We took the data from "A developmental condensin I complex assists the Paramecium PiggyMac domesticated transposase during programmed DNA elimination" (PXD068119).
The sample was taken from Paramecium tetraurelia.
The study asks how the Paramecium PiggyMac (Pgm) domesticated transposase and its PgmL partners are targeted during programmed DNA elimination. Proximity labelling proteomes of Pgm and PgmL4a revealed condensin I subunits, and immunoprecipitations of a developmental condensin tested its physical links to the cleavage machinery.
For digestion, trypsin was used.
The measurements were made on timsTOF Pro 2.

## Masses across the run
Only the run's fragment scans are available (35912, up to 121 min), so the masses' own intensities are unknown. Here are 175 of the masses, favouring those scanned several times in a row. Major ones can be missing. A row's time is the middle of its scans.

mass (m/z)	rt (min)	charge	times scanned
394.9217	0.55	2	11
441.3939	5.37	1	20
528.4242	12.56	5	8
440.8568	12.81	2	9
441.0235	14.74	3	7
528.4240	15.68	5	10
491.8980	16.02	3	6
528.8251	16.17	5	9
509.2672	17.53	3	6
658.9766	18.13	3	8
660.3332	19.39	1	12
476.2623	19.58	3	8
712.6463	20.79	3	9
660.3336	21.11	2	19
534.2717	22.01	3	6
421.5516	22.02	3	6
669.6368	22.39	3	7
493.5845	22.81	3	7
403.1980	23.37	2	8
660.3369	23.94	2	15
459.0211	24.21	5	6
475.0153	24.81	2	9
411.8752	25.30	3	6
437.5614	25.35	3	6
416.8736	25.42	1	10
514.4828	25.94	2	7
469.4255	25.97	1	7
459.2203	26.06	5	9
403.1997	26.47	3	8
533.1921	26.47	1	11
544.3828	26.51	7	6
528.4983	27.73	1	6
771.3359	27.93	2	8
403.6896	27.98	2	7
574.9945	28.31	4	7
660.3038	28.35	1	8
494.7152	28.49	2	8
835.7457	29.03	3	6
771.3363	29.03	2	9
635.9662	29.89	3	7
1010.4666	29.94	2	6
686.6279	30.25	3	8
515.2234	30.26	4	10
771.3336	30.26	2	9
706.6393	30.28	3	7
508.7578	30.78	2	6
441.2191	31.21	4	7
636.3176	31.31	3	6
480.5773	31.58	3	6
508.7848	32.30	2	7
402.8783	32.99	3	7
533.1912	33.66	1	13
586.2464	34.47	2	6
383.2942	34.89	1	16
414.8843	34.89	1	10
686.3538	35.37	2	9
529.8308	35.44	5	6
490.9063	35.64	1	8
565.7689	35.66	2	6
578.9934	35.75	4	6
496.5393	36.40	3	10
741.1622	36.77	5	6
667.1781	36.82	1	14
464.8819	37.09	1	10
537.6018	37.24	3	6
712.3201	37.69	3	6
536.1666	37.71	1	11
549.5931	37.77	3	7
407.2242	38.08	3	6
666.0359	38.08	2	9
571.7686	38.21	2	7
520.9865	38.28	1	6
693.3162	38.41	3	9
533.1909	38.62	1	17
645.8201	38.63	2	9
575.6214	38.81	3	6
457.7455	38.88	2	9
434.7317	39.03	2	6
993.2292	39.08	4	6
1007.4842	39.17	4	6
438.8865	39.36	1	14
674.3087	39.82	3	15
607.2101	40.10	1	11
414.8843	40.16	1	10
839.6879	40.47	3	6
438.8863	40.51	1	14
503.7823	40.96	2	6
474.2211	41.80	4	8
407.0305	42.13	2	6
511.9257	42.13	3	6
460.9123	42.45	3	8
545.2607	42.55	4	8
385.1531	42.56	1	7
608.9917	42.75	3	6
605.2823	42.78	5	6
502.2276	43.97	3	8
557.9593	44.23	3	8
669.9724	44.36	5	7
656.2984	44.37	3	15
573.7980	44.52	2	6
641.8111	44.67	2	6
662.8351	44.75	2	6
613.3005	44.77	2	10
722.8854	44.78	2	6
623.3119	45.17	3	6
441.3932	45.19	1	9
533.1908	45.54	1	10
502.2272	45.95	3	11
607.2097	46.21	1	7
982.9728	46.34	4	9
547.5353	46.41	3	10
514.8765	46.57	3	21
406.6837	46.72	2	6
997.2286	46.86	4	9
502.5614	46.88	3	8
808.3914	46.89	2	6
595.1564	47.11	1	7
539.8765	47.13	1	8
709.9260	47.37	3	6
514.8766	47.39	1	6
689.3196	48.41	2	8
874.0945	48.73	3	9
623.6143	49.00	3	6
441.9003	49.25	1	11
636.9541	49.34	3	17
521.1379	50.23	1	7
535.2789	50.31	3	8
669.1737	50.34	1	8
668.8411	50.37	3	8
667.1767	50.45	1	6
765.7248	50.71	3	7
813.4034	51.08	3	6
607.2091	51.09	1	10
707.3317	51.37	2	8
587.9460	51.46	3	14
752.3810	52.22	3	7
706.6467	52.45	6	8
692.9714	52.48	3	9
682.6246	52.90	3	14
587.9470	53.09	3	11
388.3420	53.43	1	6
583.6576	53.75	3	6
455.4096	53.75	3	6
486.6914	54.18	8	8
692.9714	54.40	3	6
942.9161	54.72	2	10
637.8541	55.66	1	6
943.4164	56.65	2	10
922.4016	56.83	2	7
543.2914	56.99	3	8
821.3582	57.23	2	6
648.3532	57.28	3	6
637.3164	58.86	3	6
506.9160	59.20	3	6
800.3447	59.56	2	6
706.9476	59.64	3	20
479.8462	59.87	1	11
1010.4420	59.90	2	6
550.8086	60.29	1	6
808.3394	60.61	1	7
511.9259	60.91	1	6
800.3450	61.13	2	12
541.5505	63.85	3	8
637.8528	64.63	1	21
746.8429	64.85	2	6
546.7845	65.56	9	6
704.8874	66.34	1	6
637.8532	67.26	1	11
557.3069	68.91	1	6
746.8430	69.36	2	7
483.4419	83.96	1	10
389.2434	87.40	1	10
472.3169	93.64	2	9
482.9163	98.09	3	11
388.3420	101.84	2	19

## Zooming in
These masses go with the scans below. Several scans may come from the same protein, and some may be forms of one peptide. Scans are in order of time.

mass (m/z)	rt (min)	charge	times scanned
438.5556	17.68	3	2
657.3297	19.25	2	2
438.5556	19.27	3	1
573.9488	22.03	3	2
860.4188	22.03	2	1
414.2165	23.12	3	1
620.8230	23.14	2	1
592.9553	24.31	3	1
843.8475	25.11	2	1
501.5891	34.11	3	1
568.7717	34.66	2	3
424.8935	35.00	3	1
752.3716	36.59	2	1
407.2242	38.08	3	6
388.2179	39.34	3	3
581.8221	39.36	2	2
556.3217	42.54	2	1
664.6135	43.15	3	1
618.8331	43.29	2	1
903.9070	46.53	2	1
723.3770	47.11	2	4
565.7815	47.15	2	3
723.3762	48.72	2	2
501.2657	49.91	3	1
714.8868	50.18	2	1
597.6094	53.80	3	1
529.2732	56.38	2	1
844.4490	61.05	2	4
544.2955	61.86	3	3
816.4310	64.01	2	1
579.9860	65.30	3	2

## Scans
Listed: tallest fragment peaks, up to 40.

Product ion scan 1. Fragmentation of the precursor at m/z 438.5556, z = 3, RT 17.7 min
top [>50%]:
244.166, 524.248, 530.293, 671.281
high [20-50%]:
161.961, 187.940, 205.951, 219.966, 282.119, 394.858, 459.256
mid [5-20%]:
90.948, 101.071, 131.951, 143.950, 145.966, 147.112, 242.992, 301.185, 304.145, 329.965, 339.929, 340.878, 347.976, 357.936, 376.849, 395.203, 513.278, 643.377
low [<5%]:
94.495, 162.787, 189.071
Marked peaks:
ion	m/z
imm(Q)	101.071
y1	147.112
y2	244.166
b2	282.119
b3	395.203
y4	459.256
b4	524.248
y5	530.293
y6	643.377
b5	671.281
Interpretation: (cam)-SHIEM(ox)LASQPK
Chance of being right: 50%
Alternatives: SH(cam)IEM(ox)LASQPK (25%); something unlisted (25%)
From: PiggyBac transposable element-derived protein domain-containing protein (GSPATT00012475001, A0D1N4), if the peptide is right

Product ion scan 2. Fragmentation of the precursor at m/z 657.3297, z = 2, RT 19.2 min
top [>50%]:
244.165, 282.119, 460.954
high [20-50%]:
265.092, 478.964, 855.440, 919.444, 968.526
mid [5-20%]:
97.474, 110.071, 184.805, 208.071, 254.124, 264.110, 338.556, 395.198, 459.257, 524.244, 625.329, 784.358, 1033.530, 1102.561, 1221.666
Marked peaks:
ion	m/z
imm(H)	110.071
y2	244.165
a2	254.124
b2-H2O	264.110
b2	282.119
b3	395.198
y4	459.257
b4	524.244
prec-CH4SO++	625.329
b6	784.358
y8	919.444
Interpretation: SH(cam)IEM(ox)LASQPK
Chance of being right: 45%
Alternatives: (cam)-SHIEM(ox)LASQPK (30%); something unlisted (25%)
From: PiggyBac transposable element-derived protein domain-containing protein (GSPATT00012475001, A0D1N4), if the peptide is right

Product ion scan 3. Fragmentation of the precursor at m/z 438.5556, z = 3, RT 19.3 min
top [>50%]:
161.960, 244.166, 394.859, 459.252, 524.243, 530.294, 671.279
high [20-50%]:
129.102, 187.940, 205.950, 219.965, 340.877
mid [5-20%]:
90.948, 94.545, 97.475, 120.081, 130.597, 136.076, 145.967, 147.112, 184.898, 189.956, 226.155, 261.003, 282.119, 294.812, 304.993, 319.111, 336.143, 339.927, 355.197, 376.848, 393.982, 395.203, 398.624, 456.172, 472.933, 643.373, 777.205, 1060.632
Marked peaks:
ion	m/z
y1-H2O	129.102
y1	147.112
y2-H2O	226.155
y2	244.166
b2	282.119
b5++	336.143
y3-NH3	355.197
b3	395.203
y4	459.252
b4	524.243
y5	530.294
y6	643.373
b5	671.279
Interpretation: (cam)-SHIEM(ox)LASQPK
Chance of being right: 45%
Alternatives: SH(cam)IEM(ox)LASQPK (30%); something unlisted (25%)
From: PiggyBac transposable element-derived protein domain-containing protein (GSPATT00012475001, A0D1N4), if the peptide is right

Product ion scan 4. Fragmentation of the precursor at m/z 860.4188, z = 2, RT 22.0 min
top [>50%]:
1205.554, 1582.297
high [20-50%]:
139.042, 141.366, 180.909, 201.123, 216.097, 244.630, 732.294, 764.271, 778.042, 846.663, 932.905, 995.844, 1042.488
Marked peaks:
ion	m/z
b2	201.123
y9	1042.488
y10	1205.554
Interpretation: SISQVYNNSQEVSHK
Chance of being right: 60%
Alternatives: something unlisted (40%)
From: PiggyBac transposable element-derived protein domain-containing protein (GSPATT00012475001, A0D1N4), if the peptide is right

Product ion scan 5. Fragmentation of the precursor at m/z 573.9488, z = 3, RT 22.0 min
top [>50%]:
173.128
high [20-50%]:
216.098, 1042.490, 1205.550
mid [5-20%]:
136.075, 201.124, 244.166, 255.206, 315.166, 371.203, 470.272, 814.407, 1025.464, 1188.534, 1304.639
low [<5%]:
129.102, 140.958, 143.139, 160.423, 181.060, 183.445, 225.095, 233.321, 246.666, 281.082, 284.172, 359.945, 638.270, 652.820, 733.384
Marked peaks:
ion	m/z
y1-H2O	129.102
imm(Y)	136.075
a2	173.128
b2	201.124
int(SQ)	216.098
y2	284.172
int(SQV)	315.166
y3	371.203
y4	470.272
y11++	652.820
y7	814.407
y9-NH3	1025.464
y9	1042.490
y10-NH3	1188.534
y10	1205.550
y11	1304.639
Interpretation: SISQVYNNSQEVSHK
Chance of being right: 99%
From: PiggyBac transposable element-derived protein domain-containing protein (GSPATT00012475001, A0D1N4)

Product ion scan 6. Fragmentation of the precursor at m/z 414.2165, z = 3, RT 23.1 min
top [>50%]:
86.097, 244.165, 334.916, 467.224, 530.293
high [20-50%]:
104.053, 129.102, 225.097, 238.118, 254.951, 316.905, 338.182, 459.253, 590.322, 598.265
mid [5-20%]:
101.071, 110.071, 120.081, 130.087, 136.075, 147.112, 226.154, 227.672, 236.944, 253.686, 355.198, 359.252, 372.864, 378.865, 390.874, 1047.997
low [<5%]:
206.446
Marked peaks:
ion	m/z
imm(L/I)	86.097
imm(Q)	101.071
imm(M)	104.053
imm(H)	110.071
y1-H2O	129.102
y1-NH3	130.087
y1	147.112
b2	225.097
y2-H2O	226.154
y2	244.165
b3	338.182
y3-NH3	355.198
y4	459.253
b4	467.224
y5	530.293
b5	598.265
Interpretation: SHIEMLASQPK
Chance of being right: 99%
From: PiggyBac transposable element-derived protein domain-containing protein (GSPATT00012475001, A0D1N4)

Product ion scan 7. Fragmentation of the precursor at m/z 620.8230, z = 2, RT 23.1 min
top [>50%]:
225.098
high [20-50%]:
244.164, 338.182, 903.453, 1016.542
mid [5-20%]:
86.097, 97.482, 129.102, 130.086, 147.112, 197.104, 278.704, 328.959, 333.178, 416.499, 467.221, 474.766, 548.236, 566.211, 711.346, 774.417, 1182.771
The same neutral mass as scan 6, in a different charge state and at about the same time. Shared peaks include scan 6's b2, b3, b4, y1 and y2.
Marked peaks:
ion	m/z
imm(L/I)	86.097
y1-H2O	129.102
y1-NH3	130.086
y1	147.112
a2	197.104
b2	225.098
y2	244.164
b3	338.182
b4	467.221
b6	711.346
y7	774.417
y8	903.453
y9	1016.542
Interpretation: SHIEMLASQPK
Chance of being right: 99%
From: PiggyBac transposable element-derived protein domain-containing protein (GSPATT00012475001, A0D1N4)

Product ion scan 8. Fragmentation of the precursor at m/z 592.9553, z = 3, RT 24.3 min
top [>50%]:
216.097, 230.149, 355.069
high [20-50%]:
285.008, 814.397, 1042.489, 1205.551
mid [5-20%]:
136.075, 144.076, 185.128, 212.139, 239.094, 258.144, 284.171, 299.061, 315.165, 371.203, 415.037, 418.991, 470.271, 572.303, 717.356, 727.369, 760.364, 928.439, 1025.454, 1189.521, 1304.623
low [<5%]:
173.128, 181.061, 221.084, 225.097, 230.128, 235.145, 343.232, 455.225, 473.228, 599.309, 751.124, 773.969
Relative to scan 5, the neutral mass is about 57.02 Da heavier. Recurring here: that scan's y2, y3, y4, y7, y9, y10 and y11. Moved by the same mass: that scan's b2 to 258.144.
Marked peaks:
ion	m/z
imm(Y)	136.075
int(SQ)	216.097
int(SH)	225.097
a2	230.149
b2	258.144
y2	284.171
int(SQV)	315.165
y3	371.203
b4-H2O	455.225
y4	470.271
b4	473.228
b5	572.303
y5	599.309
b6-H2O	717.356
y6	727.369
y13++	760.364
y7	814.397
y8	928.439
y9-NH3	1025.454
y9	1042.489
y10	1205.551
y11	1304.623
Interpretation: (cam)-SISQVYNNSQEVSHK
Chance of being right: 75%
Alternatives: something unlisted (25%)
From: PiggyBac transposable element-derived protein domain-containing protein (GSPATT00012475001, A0D1N4), if the peptide is right

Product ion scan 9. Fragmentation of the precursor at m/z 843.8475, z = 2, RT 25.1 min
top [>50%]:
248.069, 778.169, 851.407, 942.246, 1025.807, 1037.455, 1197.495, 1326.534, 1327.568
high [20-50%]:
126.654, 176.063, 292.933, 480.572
Marked peaks:
ion	m/z
b2	248.069
y7	851.407
y9	1037.455
y10	1197.495
y11	1326.534
Interpretation: SC(cam)IEC(cam)GESSQTIC(cam)R
Chance of being right: 90%
From: PiggyBac transposable element-derived protein domain-containing protein (GSPATT00012475001, A0D1N4)

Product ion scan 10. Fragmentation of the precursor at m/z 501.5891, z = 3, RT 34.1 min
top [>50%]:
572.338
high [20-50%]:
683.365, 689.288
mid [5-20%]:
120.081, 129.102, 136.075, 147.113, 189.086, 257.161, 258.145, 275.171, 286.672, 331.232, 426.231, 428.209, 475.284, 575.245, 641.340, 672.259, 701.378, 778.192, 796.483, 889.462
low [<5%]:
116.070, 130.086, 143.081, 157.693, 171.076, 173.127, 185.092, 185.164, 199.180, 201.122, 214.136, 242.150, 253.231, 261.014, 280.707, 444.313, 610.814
Marked peaks:
ion	m/z
y1-H2O	129.102
y1-NH3	130.086
y1	147.113
int(SI-CO)	173.127
int(PS)	185.092
int(SI)	201.122
int(IQ)	242.150
y2-H2O	257.161
y2-NH3	258.145
y2	275.171
y5++	286.672
int(PSIQ)	426.231
b4	428.209
y4	475.284
y5	572.338
b5	575.245
b6-NH3	672.259
y6-H2O	683.365
b6	689.288
y6	701.378
Interpretation: IGEQM(ox)NIEPSIQK
Chance of being right: 99%
From: PiggyBac transposable element-derived protein domain-containing protein (GSPATT00012475001, A0D1N4)

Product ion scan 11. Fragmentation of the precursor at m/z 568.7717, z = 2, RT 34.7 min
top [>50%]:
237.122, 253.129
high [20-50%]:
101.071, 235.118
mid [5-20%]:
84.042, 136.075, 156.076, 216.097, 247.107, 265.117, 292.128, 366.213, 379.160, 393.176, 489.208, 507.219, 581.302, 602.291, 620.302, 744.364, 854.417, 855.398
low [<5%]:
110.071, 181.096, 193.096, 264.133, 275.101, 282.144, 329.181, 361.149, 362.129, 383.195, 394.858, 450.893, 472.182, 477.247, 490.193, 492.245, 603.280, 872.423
Marked peaks:
ion	m/z
imm(Q)	101.071
imm(H)	110.071
imm(Y)	136.075
y1	156.076
int(SQ)	216.097
y2-H2O	235.118
a2	237.122
b2-H2O	247.107
y2	253.129
int(YQ-CO)	264.133
b2	265.117
int(YQ)	292.128
int(SQI)	329.181
int(QYS-H2O)	361.149
y3	366.213
int(QYS)	379.160
b3	393.176
y4-NH3	477.247
int(YSQI)	492.245
int(QYSQ)	507.219
y5	581.302
y6	744.364
y7-H2O	854.417
y7-NH3	855.398
y7	872.423
Interpretation: TYQYSQIPH
Chance of being right: 99%
From: PiggyBac transposable element-derived protein domain-containing protein (GSPATT00012475001, A0D1N4)

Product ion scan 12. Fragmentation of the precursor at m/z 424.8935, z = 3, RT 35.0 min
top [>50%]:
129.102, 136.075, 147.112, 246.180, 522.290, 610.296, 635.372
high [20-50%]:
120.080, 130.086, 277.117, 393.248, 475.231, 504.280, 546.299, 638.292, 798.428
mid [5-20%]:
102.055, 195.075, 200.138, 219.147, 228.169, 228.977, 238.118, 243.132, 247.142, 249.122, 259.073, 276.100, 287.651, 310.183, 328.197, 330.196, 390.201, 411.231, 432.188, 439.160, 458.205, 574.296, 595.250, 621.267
Marked peaks:
ion	m/z
imm(E)	102.055
imm(F)	120.080
y1-H2O	129.102
y1-NH3	130.086
imm(Y)	136.075
y1	147.112
b2	200.138
int(FV-CO)	219.147
y2-H2O	228.169
b4++	238.118
int(LE)	243.132
y2	246.180
int(FV)	247.142
int(EF-CO)	249.122
int(QM(ox))	276.100
int(EF)	277.117
b3-H2O	310.183
b3	328.197
int(LEF)	390.201
y3	393.248
b4-CH4SO	411.231
int(QM(ox)Y)	439.160
b4-NH3	458.205
b4	475.231
y4-H2O	504.280
y4	522.290
b5-CH4SO	574.296
a5	610.296
b5-NH3	621.267
y5	635.372
b5	638.292
y6	798.428
Interpretation: AKQM(ox)YLEFVK
Chance of being right: 99%
From: PiggyBac transposable element-derived protein domain-containing protein (GSPATT00012475001, A0D1N4)

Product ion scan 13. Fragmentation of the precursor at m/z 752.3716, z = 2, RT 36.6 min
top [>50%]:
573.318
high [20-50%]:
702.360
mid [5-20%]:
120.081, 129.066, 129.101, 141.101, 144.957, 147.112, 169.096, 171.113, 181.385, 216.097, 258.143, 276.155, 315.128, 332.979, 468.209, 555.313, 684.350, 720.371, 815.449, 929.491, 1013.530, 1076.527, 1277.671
Against scan 10, this peptide measures about 0.98 Da heavier. Recurring here: scan 10's y1. Shifted by that mass: that scan's y2 to 276.155, y5 to 573.318, y6 to 702.360.
Marked peaks:
ion	m/z
y1-H2O	129.101
y1	147.112
b2	171.113
y2-H2O	258.143
y2	276.155
int(GEQ)	315.128
y5-H2O	555.313
y5	573.318
y6-H2O	684.350
y6	702.360
prec-CH4SO++	720.371
y7	815.449
y8	929.491
y9	1076.527
Interpretation: IGEQM(ox)NIEPSIQ(deam)K
Chance of being right: 99%
From: PiggyBac transposable element-derived protein domain-containing protein (GSPATT00012475001, A0D1N4)

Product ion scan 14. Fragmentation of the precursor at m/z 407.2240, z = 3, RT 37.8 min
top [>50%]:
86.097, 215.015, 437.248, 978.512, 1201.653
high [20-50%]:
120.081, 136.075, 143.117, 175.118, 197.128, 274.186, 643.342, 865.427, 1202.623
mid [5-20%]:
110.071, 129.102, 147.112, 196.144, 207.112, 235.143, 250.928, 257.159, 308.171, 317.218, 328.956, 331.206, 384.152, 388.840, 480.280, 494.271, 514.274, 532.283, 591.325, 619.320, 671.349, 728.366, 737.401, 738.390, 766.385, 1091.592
Marked peaks:
ion	m/z
imm(L/I)	86.097
imm(H)	110.071
imm(F)	120.081
imm(Y)	136.075
y1	175.118
y2-NH3	257.159
y2	274.186
int(LH(cam))	308.171
y3	437.248
b8-H2O++	514.274
b4-NH3	532.283
b5-NH3	619.320
y5	671.349
b6-NH3	766.385
y6	865.427
y7	978.512
y8	1091.592
Interpretation: QLLH(cam)SFYVR
Chance of being right: 75%
Alternatives: something unlisted (25%)
From: PiggyBac transposable element-derived protein domain-containing protein (GSPATT00012475001, A0D1N4), if the peptide is right

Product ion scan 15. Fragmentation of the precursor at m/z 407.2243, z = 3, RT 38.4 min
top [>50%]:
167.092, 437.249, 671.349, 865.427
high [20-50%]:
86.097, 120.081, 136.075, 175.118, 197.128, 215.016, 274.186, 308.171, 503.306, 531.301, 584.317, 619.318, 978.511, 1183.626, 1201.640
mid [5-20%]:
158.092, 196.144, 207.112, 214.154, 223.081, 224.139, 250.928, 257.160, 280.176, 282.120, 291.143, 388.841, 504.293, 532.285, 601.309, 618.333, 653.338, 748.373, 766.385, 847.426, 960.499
Marked peaks:
ion	m/z
imm(L/I)	86.097
imm(F)	120.081
imm(Y)	136.075
y1-NH3	158.092
y1	175.118
a2	214.154
b2-H2O	224.139
y2-NH3	257.160
y2	274.186
int(LH(cam)-CO)	280.176
int(H(cam)S)	282.120
int(LH(cam))	308.171
y3	437.249
b4-H2O	531.301
b4-NH3	532.285
y4	584.317
b5-H2O	618.333
b5-NH3	619.318
y5-H2O	653.338
y5	671.349
b6-NH3	766.385
y6-H2O	847.426
y6	865.427
y7-H2O	960.499
y7	978.511
Interpretation: QLLH(cam)SFYVR
Chance of being right: 90%
From: PiggyBac transposable element-derived protein domain-containing protein (GSPATT00012475001, A0D1N4)

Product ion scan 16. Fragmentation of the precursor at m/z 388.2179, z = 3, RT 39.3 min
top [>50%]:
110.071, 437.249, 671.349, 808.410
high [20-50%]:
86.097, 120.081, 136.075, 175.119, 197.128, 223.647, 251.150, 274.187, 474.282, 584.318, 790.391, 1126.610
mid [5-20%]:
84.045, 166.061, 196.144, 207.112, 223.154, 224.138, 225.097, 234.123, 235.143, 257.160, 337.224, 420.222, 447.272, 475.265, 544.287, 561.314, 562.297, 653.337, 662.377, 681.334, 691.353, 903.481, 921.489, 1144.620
Compared with scan 15, this peptide measures about 57.02 Da lighter. Recurring here: that scan's y1, y2, y3, y4 and y5. Moved by the same mass: that scan's y6 to 808.410, y7 to 921.489.
Marked peaks:
ion	m/z
imm(Q-NH3)	84.045
imm(L/I)	86.097
imm(H)	110.071
imm(F)	120.081
imm(Y)	136.075
y1	175.119
int(LH-CO)	223.154
b2-H2O	224.138
int(HS)	225.097
int(LH)	251.150
y2-NH3	257.160
y2	274.187
b3-H2O	337.224
y3-NH3	420.222
y3	437.249
b4-H2O	474.282
b4-NH3	475.265
b5-H2O	561.314
b5-NH3	562.297
y4	584.318
y5-H2O	653.337
y5	671.349
y6-H2O	790.391
y6	808.410
y7-H2O	903.481
y7	921.489
Interpretation: QLLHSFYVR
Chance of being right: 99%
From: PiggyBac transposable element-derived protein domain-containing protein (GSPATT00012475001, A0D1N4)

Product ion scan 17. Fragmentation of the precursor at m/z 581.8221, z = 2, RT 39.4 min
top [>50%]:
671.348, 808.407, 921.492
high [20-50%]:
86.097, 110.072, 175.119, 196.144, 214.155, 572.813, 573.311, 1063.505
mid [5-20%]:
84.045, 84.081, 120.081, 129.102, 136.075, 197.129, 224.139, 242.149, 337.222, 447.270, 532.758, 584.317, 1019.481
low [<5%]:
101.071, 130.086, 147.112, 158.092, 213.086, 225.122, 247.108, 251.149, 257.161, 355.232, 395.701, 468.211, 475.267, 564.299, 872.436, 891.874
The same neutral mass as scan 16, at another charge and at about the same time. Shared peaks include that scan's y1, y4, y5, y6 and y7.
Marked peaks:
ion	m/z
imm(Q-NH3)	84.045
imm(L/I)	86.097
a1	101.071
imm(H)	110.072
imm(F)	120.081
imm(Y)	136.075
y1-NH3	158.092
y1	175.119
a2	214.155
b2-H2O	224.139
b2-NH3	225.122
b2	242.149
int(LH)	251.149
y2-NH3	257.161
b3-H2O	337.222
b3	355.232
y6-H2O++	395.701
b4-NH3	475.267
prec-H2O++	572.813
prec-NH3++	573.311
y4	584.317
y5	671.348
y6	808.407
y7	921.492
Interpretation: QLLHSFYVR
Chance of being right: 99%
From: PiggyBac transposable element-derived protein domain-containing protein (GSPATT00012475001, A0D1N4)

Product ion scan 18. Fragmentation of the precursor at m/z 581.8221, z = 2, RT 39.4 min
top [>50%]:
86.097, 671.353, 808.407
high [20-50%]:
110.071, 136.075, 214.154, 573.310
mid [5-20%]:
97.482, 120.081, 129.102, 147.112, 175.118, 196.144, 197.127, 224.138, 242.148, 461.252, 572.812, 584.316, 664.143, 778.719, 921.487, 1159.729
Same precursor as scan 17 and at about the same time. Shared peaks include that scan's b2, y1, y4, y5, y6 and y7.
Marked peaks:
ion	m/z
imm(L/I)	86.097
imm(H)	110.071
imm(F)	120.081
imm(Y)	136.075
y1	175.118
a2	214.154
b2-H2O	224.138
b2	242.148
y7++	461.252
prec-H2O++	572.812
prec-NH3++	573.310
y4	584.316
y5	671.353
y6	808.407
y7	921.487
Interpretation: QLLHSFYVR
Chance of being right: 99%
From: PiggyBac transposable element-derived protein domain-containing protein (GSPATT00012475001, A0D1N4)

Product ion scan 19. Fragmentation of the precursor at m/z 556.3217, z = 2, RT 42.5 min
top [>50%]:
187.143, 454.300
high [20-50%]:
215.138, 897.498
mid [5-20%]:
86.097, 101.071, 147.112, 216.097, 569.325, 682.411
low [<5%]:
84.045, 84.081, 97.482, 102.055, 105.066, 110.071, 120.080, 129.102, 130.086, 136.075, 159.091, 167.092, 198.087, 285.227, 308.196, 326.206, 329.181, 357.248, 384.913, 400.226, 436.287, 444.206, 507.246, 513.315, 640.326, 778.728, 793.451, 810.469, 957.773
Marked peaks:
ion	m/z
imm(Q-NH3)	84.045
imm(K-NH3)	84.081
imm(L/I)	86.097
imm(Q)	101.071
y1-H2O	129.102
y1-NH3	130.086
y1	147.112
a2	187.143
int(SQ-H2O)	198.087
b2	215.138
int(SQ)	216.097
int(PPI)	308.196
int(LSQ)	329.181
y3	357.248
y4-H2O	436.287
int(SQID)	444.206
y4	454.300
y5	569.325
b6-H2O	640.326
y6	682.411
y7	810.469
y8	897.498
Interpretation: TLSQIDPPIK
Chance of being right: 99%
From: PiggyBac transposable element-derived protein domain-containing protein (GSPATT00012475001, A0D1N4)

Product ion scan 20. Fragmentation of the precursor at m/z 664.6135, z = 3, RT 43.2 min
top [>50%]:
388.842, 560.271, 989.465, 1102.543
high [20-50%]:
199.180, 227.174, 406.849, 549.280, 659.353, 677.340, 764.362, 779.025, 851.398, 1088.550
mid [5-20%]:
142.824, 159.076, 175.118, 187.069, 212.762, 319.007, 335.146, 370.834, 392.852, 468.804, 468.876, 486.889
Marked peaks:
ion	m/z
b2	159.076
y1	175.118
y2	335.146
y4	549.280
y5	677.340
y6	764.362
y7	851.398
Interpretation: GTFSC(cam)IEC(cam)GESSQTIC(cam)R
Chance of being right: 90%
From: PiggyBac transposable element-derived protein domain-containing protein (GSPATT00012475001, A0D1N4)

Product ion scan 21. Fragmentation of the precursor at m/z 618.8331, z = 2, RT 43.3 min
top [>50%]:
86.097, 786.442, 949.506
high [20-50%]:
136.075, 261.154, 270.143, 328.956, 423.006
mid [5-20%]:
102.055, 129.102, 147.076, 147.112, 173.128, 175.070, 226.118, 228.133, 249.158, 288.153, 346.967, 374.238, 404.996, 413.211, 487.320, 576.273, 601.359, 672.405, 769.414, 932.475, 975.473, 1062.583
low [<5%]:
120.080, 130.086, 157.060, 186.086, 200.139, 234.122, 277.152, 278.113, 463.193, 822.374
Marked peaks:
ion	m/z
imm(L/I)	86.097
y1-H2O	129.102
y1-NH3	130.086
imm(Y)	136.075
a2	147.076
y1	147.112
b2-H2O	157.060
b2	175.070
int(NA)	186.086
int(NI-CO)	200.139
int(NI)	228.133
int(IY-CO)	249.158
y2	261.154
b3-H2O	270.143
int(IY)	277.152
int(YN)	278.113
b3	288.153
y3	374.238
int(NANI)	413.211
int(YNAN)	463.193
y4	487.320
y5	601.359
y6	672.405
y7-NH3	769.414
y7	786.442
y8-NH3	932.475
y8	949.506
y9	1062.583
Interpretation: SSIYNANILNK
Chance of being right: 99%
From: PiggyBac transposable element-derived protein domain-containing protein (GSPATT00012475001, A0D1N4)

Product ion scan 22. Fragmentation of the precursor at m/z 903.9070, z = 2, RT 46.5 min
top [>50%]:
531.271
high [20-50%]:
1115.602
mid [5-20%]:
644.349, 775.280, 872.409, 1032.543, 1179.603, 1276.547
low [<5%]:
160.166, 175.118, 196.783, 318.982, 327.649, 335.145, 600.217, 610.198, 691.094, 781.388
Marked peaks:
ion	m/z
y1	175.118
y2	335.145
y4	531.271
b5-H2O	610.198
y5	644.349
b6	775.280
y8	1032.543
y9-CH4SO	1115.602
y9	1179.603
b10	1276.547
Interpretation: EC(cam)SNHFQM(ox)LIPVC(cam)R
Chance of being right: 90%
From: PiggyBac transposable element-derived protein domain-containing protein (GSPATT00012475001, A0D1N4)

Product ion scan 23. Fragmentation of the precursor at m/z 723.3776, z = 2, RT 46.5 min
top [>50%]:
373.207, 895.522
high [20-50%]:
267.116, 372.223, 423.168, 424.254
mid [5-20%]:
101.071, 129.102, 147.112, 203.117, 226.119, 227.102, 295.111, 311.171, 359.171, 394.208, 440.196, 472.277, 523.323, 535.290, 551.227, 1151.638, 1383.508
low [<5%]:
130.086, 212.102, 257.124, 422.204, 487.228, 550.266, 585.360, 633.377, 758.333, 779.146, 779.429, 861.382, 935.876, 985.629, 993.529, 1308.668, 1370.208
Marked peaks:
ion	m/z
imm(Q)	101.071
y1-H2O	129.102
y1-NH3	130.086
y1	147.112
int(PN)	212.102
int(QP)	226.119
int(PQ(deam))	227.102
int(QQ)	257.124
a2	267.116
b2	295.111
int(PNV)	311.171
b3-CH4SO	359.171
y3	373.207
b3	423.168
int(PNVL)	424.254
y4	472.277
b4-CH4SO	487.228
int(PNVLV)	523.323
b4	551.227
y5	585.360
b7	861.382
y8	895.522
y10	1151.638
Interpretation: M(ox)FQQPNVLVPQ(deam)K
Chance of being right: 98%
From: PiggyBac transposable element-derived protein domain-containing protein (GSPATT00012475001, A0D1N4)

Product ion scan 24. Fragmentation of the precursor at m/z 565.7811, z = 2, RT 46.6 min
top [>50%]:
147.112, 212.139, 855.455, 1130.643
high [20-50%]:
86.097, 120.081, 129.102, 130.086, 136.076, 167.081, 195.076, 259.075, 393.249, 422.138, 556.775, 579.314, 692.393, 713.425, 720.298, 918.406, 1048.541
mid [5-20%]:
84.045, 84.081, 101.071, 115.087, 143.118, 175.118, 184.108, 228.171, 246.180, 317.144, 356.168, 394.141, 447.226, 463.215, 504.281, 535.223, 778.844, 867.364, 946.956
Relative to scan 12, the neutral mass is about 142.11 Da lighter. Recurring here: scan 12's y1, y2 and y3.
Marked peaks:
ion	m/z
imm(Q-NH3)	84.045
imm(K-NH3)	84.081
imm(L/I)	86.097
a1	101.071
imm(F)	120.081
y1-H2O	129.102
y1-NH3	130.086
imm(Y)	136.076
y1	147.112
y2-H2O	228.171
y2	246.180
b2-NH3	259.075
y3	393.249
b3-NH3	422.138
int(YLE(cam))	463.215
b4-NH3	535.223
prec-H2O++	556.775
y4	579.314
y5	692.393
b5-H2O	720.298
y6	855.455
b6-H2O	867.364
Interpretation: QM(ox)YLE(cam)FVK
Chance of being right: 90%
From: PiggyBac transposable element-derived protein domain-containing protein (GSPATT00012475001, A0D1N4)

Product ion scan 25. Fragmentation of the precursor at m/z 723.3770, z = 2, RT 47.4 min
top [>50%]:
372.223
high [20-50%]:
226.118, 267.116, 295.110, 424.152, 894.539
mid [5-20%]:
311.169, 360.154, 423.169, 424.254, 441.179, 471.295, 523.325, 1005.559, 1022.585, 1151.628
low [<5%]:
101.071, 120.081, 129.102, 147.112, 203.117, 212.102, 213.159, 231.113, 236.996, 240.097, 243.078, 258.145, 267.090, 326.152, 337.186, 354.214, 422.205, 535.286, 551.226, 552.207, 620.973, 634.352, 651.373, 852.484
The same precursor as scan 23. A modification may sit on another residue here, which would move the fragments between the two sites. Shared peaks include that scan's b2, y1 and y10.
Marked peaks:
ion	m/z
imm(Q)	101.071
imm(F)	120.081
y1-H2O	129.102
y1	147.112
int(PN)	212.102
int(VL)	213.159
int(QP)	226.118
b2-CH4SO	231.113
y2-NH3	258.145
a2	267.116
b2	295.110
int(PNV)	311.169
y3-H2O	354.214
b3-CH4SO	360.154
y3	372.223
b3	424.152
int(PNVL)	424.254
y4	471.295
int(PNVLV)	523.325
b4	552.207
y8	894.539
y9-NH3	1005.559
y9	1022.585
y10	1151.628
Interpretation: M(ox)FQ(deam)QPNVLVPQK
Chance of being right: 98%
From: PiggyBac transposable element-derived protein domain-containing protein (GSPATT00012475001, A0D1N4)

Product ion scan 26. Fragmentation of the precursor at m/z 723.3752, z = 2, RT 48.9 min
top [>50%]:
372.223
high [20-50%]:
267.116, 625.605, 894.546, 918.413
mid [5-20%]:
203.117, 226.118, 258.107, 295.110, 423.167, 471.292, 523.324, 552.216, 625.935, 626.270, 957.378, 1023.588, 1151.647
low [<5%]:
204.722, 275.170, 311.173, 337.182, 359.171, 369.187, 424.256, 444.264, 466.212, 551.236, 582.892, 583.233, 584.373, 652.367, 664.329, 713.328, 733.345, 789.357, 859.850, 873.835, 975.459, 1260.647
Same precursor as scan 25. A modification may sit on another residue here, which would move the fragments between the two sites. Shared peaks include that scan's b2, b4, y3, y4, y8 and y10.
Marked peaks:
ion	m/z
int(PQ)	226.118
int(QQ(deam))	258.107
a2	267.116
y2	275.170
b2	295.110
int(PNV)	311.173
b3-CH4SO	359.171
y3	372.223
b3	423.167
int(PNVL)	424.256
y4	471.292
int(PNVLV)	523.324
b4	552.216
y5	584.373
y8	894.546
b8	975.459
y9	1023.588
y10	1151.647
Interpretation: M(ox)FQQ(deam)PNVLVPQK
Chance of being right: 99%
From: PiggyBac transposable element-derived protein domain-containing protein (GSPATT00012475001, A0D1N4)

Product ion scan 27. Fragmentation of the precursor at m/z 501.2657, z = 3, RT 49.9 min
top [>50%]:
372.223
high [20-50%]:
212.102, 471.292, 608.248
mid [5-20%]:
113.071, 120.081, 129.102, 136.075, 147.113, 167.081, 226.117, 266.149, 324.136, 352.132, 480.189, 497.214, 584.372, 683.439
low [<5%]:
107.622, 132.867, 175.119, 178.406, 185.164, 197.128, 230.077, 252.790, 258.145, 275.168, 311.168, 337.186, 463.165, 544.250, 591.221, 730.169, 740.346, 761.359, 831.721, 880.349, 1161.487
Against scan 25, the neutral mass is about 56.04 Da heavier. The peaks in common include scan 25's y1, y3 and y4. Shifted by that mass: scan 25's b3 to 480.189, b4 to 608.248.
Marked peaks:
ion	m/z
imm(F)	120.081
y1-H2O	129.102
y1	147.113
int(VP)	197.128
int(PN)	212.102
int(QP)	226.117
y2-NH3	258.145
y2	275.168
int(PNV)	311.168
a2	324.136
b2	352.132
y3	372.223
b3-NH3	463.165
y4	471.292
b3	480.189
b4-CH4SO	544.250
y5	584.372
b4-NH3	591.221
b4	608.248
y6	683.439
Interpretation: (cam)-M(ox)FQQPNVLVPQK
Chance of being right: 70%
Alternatives: something unlisted (30%)
From: PiggyBac transposable element-derived protein domain-containing protein (GSPATT00012475001, A0D1N4), if the peptide is right

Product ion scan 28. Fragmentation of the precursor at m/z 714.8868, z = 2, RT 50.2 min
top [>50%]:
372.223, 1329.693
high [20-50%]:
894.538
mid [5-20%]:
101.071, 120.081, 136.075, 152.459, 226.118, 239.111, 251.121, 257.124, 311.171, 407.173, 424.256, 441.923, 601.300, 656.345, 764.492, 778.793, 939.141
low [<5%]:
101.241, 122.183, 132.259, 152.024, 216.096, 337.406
Compared with scan 25, this peptide measures about 16.98 Da lighter. Shared peaks include scan 25's y3 and y8. Shifted by that mass: scan 25's b3 to 407.173.
Marked peaks:
ion	m/z
imm(Q)	101.071
imm(F)	120.081
a2	251.121
int(PNV)	311.171
y3	372.223
b3	407.173
int(PNVL)	424.256
y8	894.538
Interpretation: MFQQPNVLVPQK
Chance of being right: 90%
From: PiggyBac transposable element-derived protein domain-containing protein (GSPATT00012475001, A0D1N4)

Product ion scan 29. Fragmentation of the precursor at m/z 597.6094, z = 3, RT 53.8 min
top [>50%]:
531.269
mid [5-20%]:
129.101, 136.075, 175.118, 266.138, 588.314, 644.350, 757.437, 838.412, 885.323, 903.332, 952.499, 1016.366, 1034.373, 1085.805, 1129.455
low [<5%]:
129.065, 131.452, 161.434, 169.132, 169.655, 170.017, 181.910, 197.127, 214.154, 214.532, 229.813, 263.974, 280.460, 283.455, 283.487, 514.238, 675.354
Relative to scan 22, this peptide measures about 15.99 Da lighter. Recurring here: scan 22's y1, y4 and y5.
Marked peaks:
ion	m/z
int(PV-CO)	169.132
y1	175.118
int(PV)	197.127
y4++	266.138
y4-NH3	514.238
y4	531.269
y5	644.350
y6	757.437
b7-H2O	885.323
b7	903.332
b8-H2O	1016.366
b8	1034.373
b9-H2O	1129.455
Interpretation: EC(cam)SNHFQMLIPVC(cam)R
Chance of being right: 90%
From: PiggyBac transposable element-derived protein domain-containing protein (GSPATT00012475001, A0D1N4)

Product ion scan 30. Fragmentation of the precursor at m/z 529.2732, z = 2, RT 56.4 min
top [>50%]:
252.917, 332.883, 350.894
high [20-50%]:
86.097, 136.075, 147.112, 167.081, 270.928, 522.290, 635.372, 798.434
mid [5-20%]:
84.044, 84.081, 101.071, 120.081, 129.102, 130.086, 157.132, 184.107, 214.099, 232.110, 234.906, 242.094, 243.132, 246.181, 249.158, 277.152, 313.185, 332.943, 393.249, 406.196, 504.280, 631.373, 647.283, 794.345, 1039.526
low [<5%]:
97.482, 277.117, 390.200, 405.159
Compared with scan 24, this peptide measures about 73.02 Da lighter. Recurring here: that scan's y1, y2 and y3.
Marked peaks:
ion	m/z
imm(E-H2O)	84.044
imm(K-NH3)	84.081
imm(L/I)	86.097
a1	101.071
imm(F)	120.081
y1-H2O	129.102
y1-NH3	130.086
imm(Y)	136.075
y1	147.112
a2	232.110
b2-H2O	242.094
y2	246.181
int(LEF)	390.200
y3	393.249
b3-H2O	405.159
int(YLE)	406.196
y4-H2O	504.280
y4	522.290
y5	635.372
b5-H2O	647.283
b6-H2O	794.345
y6	798.434
Interpretation: QMYLEFVK
Chance of being right: 99%
From: PiggyBac transposable element-derived protein domain-containing protein (GSPATT00012475001, A0D1N4)

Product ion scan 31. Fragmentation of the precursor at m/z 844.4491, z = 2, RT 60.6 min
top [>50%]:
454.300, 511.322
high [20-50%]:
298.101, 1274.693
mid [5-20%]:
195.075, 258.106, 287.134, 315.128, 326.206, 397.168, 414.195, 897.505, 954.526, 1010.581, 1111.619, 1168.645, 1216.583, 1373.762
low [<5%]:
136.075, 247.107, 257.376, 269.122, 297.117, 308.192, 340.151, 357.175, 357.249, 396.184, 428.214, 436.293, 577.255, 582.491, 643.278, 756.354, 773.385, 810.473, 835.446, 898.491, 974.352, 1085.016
Compared with scan 19, this peptide measures about 576.25 Da heavier. The peaks in common include that scan's y3, y4, y7 and y8.
Marked peaks:
ion	m/z
imm(Y)	136.075
a2	287.134
b2-H2O	297.117
b2-NH3	298.101
b2	315.128
int(QID)	357.175
y3	357.249
b3-H2O	396.184
b3-NH3	397.168
b3	414.195
y4-H2O	436.293
y4	454.300
b4	577.255
b6-H2O	773.385
y7	810.473
prec-H2O++	835.446
y8	897.505
y9	1010.581
y10	1111.619
b10-H2O	1216.583
y11	1274.693
y12	1373.762
Interpretation: QE(cam)VYTLSQIDPPIK
Chance of being right: 70%
Alternatives: something unlisted (30%)
From: PiggyBac transposable element-derived protein domain-containing protein (GSPATT00012475001, A0D1N4), if the peptide is right

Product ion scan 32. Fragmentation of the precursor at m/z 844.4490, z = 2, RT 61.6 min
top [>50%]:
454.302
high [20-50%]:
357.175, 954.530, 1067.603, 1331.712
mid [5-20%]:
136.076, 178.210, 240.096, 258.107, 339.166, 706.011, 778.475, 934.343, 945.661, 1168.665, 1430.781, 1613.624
Marked peaks:
ion	m/z
imm(Y)	136.076
b2-H2O	240.096
b2	258.107
b3-H2O	339.166
b3	357.175
y4	454.302
y8	954.530
y9	1067.603
y11	1331.712
y12	1430.781
Interpretation: QEVYTLSQID(cam)PPIK
Chance of being right: 35%
Alternatives: something unlisted (65%)
From: PiggyBac transposable element-derived protein domain-containing protein (GSPATT00012475001, A0D1N4), if the peptide is right

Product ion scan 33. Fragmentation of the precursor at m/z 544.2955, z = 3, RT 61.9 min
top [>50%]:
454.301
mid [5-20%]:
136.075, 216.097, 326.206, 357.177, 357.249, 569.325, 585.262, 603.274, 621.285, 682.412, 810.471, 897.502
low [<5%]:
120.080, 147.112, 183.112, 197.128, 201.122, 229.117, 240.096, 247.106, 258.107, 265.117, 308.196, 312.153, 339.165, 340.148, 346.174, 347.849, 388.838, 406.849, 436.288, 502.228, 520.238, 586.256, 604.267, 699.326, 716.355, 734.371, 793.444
Against scan 19, the neutral mass is about 519.24 Da heavier. The peaks in common include that scan's y1, y3, y4, y5, y6, y7 and y8. Shifted by that mass: that scan's b2 to 734.371 (b6 here).
Marked peaks:
ion	m/z
imm(Y)	136.075
y1	147.112
int(LS-H2O)	183.112
int(LS)	201.122
int(SQ)	216.097
int(EV)	229.117
b2-H2O	240.096
int(YT-H2O)	247.106
b2	258.107
int(YT)	265.117
int(PPI)	308.196
b3-H2O	339.165
b3-NH3	340.148
b3	357.177
y3	357.249
y4-H2O	436.288
y4	454.301
b4-H2O	502.228
b4	520.238
y5	569.325
b5-H2O	603.274
b5	621.285
y6	682.412
b6-H2O	716.355
b6	734.371
y7-NH3	793.444
y7	810.471
y8	897.502
Interpretation: QEVYTLSQIDPPIK
Chance of being right: 99%
From: PiggyBac transposable element-derived protein domain-containing protein (GSPATT00012475001, A0D1N4)

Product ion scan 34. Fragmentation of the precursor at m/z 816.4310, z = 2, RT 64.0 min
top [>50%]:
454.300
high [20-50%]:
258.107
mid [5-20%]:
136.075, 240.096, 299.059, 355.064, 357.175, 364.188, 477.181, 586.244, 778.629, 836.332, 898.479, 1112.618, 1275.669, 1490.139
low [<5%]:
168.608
Relative to scan 33, this peptide measures about 0.98 Da heavier. Recurring here: that scan's b2, b3 and y4. Shifted by that mass: scan 33's y8 to 898.479.
Marked peaks:
ion	m/z
imm(Y)	136.075
b2-H2O	240.096
b2	258.107
b3	357.175
int(VYT)	364.188
y4	454.300
y8	898.479
y10	1112.618
y11	1275.669
Interpretation: QEVYTLSQ(deam)IDPPIK
Chance of being right: 85%
Alternatives: something unlisted (15%)
From: PiggyBac transposable element-derived protein domain-containing protein (GSPATT00012475001, A0D1N4)

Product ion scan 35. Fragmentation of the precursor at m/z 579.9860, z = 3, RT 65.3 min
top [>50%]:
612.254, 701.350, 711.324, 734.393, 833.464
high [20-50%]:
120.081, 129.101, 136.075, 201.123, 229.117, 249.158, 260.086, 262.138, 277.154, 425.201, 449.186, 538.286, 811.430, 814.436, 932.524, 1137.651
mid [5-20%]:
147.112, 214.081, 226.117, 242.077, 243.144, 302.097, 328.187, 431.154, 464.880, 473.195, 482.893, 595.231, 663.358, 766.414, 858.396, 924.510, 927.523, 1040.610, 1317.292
Marked peaks:
ion	m/z
y1-H2O	129.101
imm(Y)	136.075
y1	147.112
b2-H2O	242.077
b2	260.086
y2	262.138
y3	425.201
b4	473.195
y4	538.286
y5	701.350
b7	811.430
y6	814.436
b8	924.510
y7	927.523
y8	1040.610
y9	1137.651
Interpretation: SD(cam)VNKPIILYLYDK
Chance of being right: 40%
Alternatives: (cam)-SDVNKPIILYLYDK (35%); something unlisted (25%)
From: PiggyBac transposable element-derived protein domain-containing protein (GSPATT00012475001, A0D1N4), if the peptide is right

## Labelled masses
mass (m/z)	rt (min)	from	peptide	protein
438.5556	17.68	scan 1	(cam)-SHIEM(ox)LASQPK (uncertain)	PiggyBac transposable element-derived protein domain-containing protein (A0D1N4), if the peptide is right
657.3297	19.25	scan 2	SH(cam)IEM(ox)LASQPK (only a guess)	PiggyBac transposable element-derived protein domain-containing protein (A0D1N4), if the peptide is right
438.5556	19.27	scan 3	(cam)-SHIEM(ox)LASQPK (only a guess)	PiggyBac transposable element-derived protein domain-containing protein (A0D1N4), if the peptide is right
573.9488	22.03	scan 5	SISQVYNNSQEVSHK	PiggyBac transposable element-derived protein domain-containing protein (A0D1N4)
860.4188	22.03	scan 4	SISQVYNNSQEVSHK (uncertain)	PiggyBac transposable element-derived protein domain-containing protein (A0D1N4), if the peptide is right
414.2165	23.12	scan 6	SHIEMLASQPK	PiggyBac transposable element-derived protein domain-containing protein (A0D1N4)
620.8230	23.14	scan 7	SHIEMLASQPK	PiggyBac transposable element-derived protein domain-containing protein (A0D1N4)
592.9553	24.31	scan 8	(cam)-SISQVYNNSQEVSHK (uncertain)	PiggyBac transposable element-derived protein domain-containing protein (A0D1N4), if the peptide is right
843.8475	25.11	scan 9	SC(cam)IEC(cam)GESSQTIC(cam)R	PiggyBac transposable element-derived protein domain-containing protein (A0D1N4)
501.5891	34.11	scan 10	IGEQM(ox)NIEPSIQK	PiggyBac transposable element-derived protein domain-containing protein (A0D1N4)
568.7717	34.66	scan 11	TYQYSQIPH	PiggyBac transposable element-derived protein domain-containing protein (A0D1N4)
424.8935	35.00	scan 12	AKQM(ox)YLEFVK	PiggyBac transposable element-derived protein domain-containing protein (A0D1N4)
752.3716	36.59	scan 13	IGEQM(ox)NIEPSIQ(deam)K	PiggyBac transposable element-derived protein domain-containing protein (A0D1N4)
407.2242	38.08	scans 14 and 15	QLLH(cam)SFYVR	PiggyBac transposable element-derived protein domain-containing protein (A0D1N4)
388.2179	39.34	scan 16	QLLHSFYVR	PiggyBac transposable element-derived protein domain-containing protein (A0D1N4)
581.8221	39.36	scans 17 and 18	QLLHSFYVR	PiggyBac transposable element-derived protein domain-containing protein (A0D1N4)
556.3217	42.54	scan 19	TLSQIDPPIK	PiggyBac transposable element-derived protein domain-containing protein (A0D1N4)
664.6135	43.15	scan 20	GTFSC(cam)IEC(cam)GESSQTIC(cam)R	PiggyBac transposable element-derived protein domain-containing protein (A0D1N4)
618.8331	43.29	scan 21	SSIYNANILNK	PiggyBac transposable element-derived protein domain-containing protein (A0D1N4)
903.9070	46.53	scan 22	EC(cam)SNHFQM(ox)LIPVC(cam)R	PiggyBac transposable element-derived protein domain-containing protein (A0D1N4)
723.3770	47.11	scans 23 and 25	M(ox)FQQPNVLVPQ(deam)K	PiggyBac transposable element-derived protein domain-containing protein (A0D1N4)
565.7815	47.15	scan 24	QM(ox)YLE(cam)FVK	PiggyBac transposable element-derived protein domain-containing protein (A0D1N4)
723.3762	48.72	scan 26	M(ox)FQQ(deam)PNVLVPQK	PiggyBac transposable element-derived protein domain-containing protein (A0D1N4)
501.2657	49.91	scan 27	(cam)-M(ox)FQQPNVLVPQK (uncertain)	PiggyBac transposable element-derived protein domain-containing protein (A0D1N4), if the peptide is right
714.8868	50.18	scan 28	MFQQPNVLVPQK	PiggyBac transposable element-derived protein domain-containing protein (A0D1N4)
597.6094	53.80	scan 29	EC(cam)SNHFQMLIPVC(cam)R	PiggyBac transposable element-derived protein domain-containing protein (A0D1N4)
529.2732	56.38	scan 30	QMYLEFVK	PiggyBac transposable element-derived protein domain-containing protein (A0D1N4)
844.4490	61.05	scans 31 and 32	QE(cam)VYTLSQIDPPIK (uncertain)	PiggyBac transposable element-derived protein domain-containing protein (A0D1N4), if the peptide is right
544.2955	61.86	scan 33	QEVYTLSQIDPPIK	PiggyBac transposable element-derived protein domain-containing protein (A0D1N4)
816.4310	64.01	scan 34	QEVYTLSQ(deam)IDPPIK	PiggyBac transposable element-derived protein domain-containing protein (A0D1N4)
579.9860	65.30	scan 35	SD(cam)VNKPIILYLYDK (only a guess)	PiggyBac transposable element-derived protein domain-containing protein (A0D1N4), if the peptide is right

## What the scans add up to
- Scans 5, 6, 7, 9, 10, 11, 12, 13, 15, 16, 17, 18, 19, 20, 21, 22, 23, 24, 25, 26, 28, 29, 30, 33 and 34: 14 peptides of PiggyBac transposable element-derived protein domain-containing protein (GSPATT00012475001, A0D1N4). These scans cover residues 790-798, 814-824, 837-855, 877-907, 916-926, 999-1010, 1016-1029, 1037-1051 and 1063-1075 of its 1085 residues. Scans 1, 2, 3, 4, 8, 14, 27, 31, 32 and 35 may belong here too.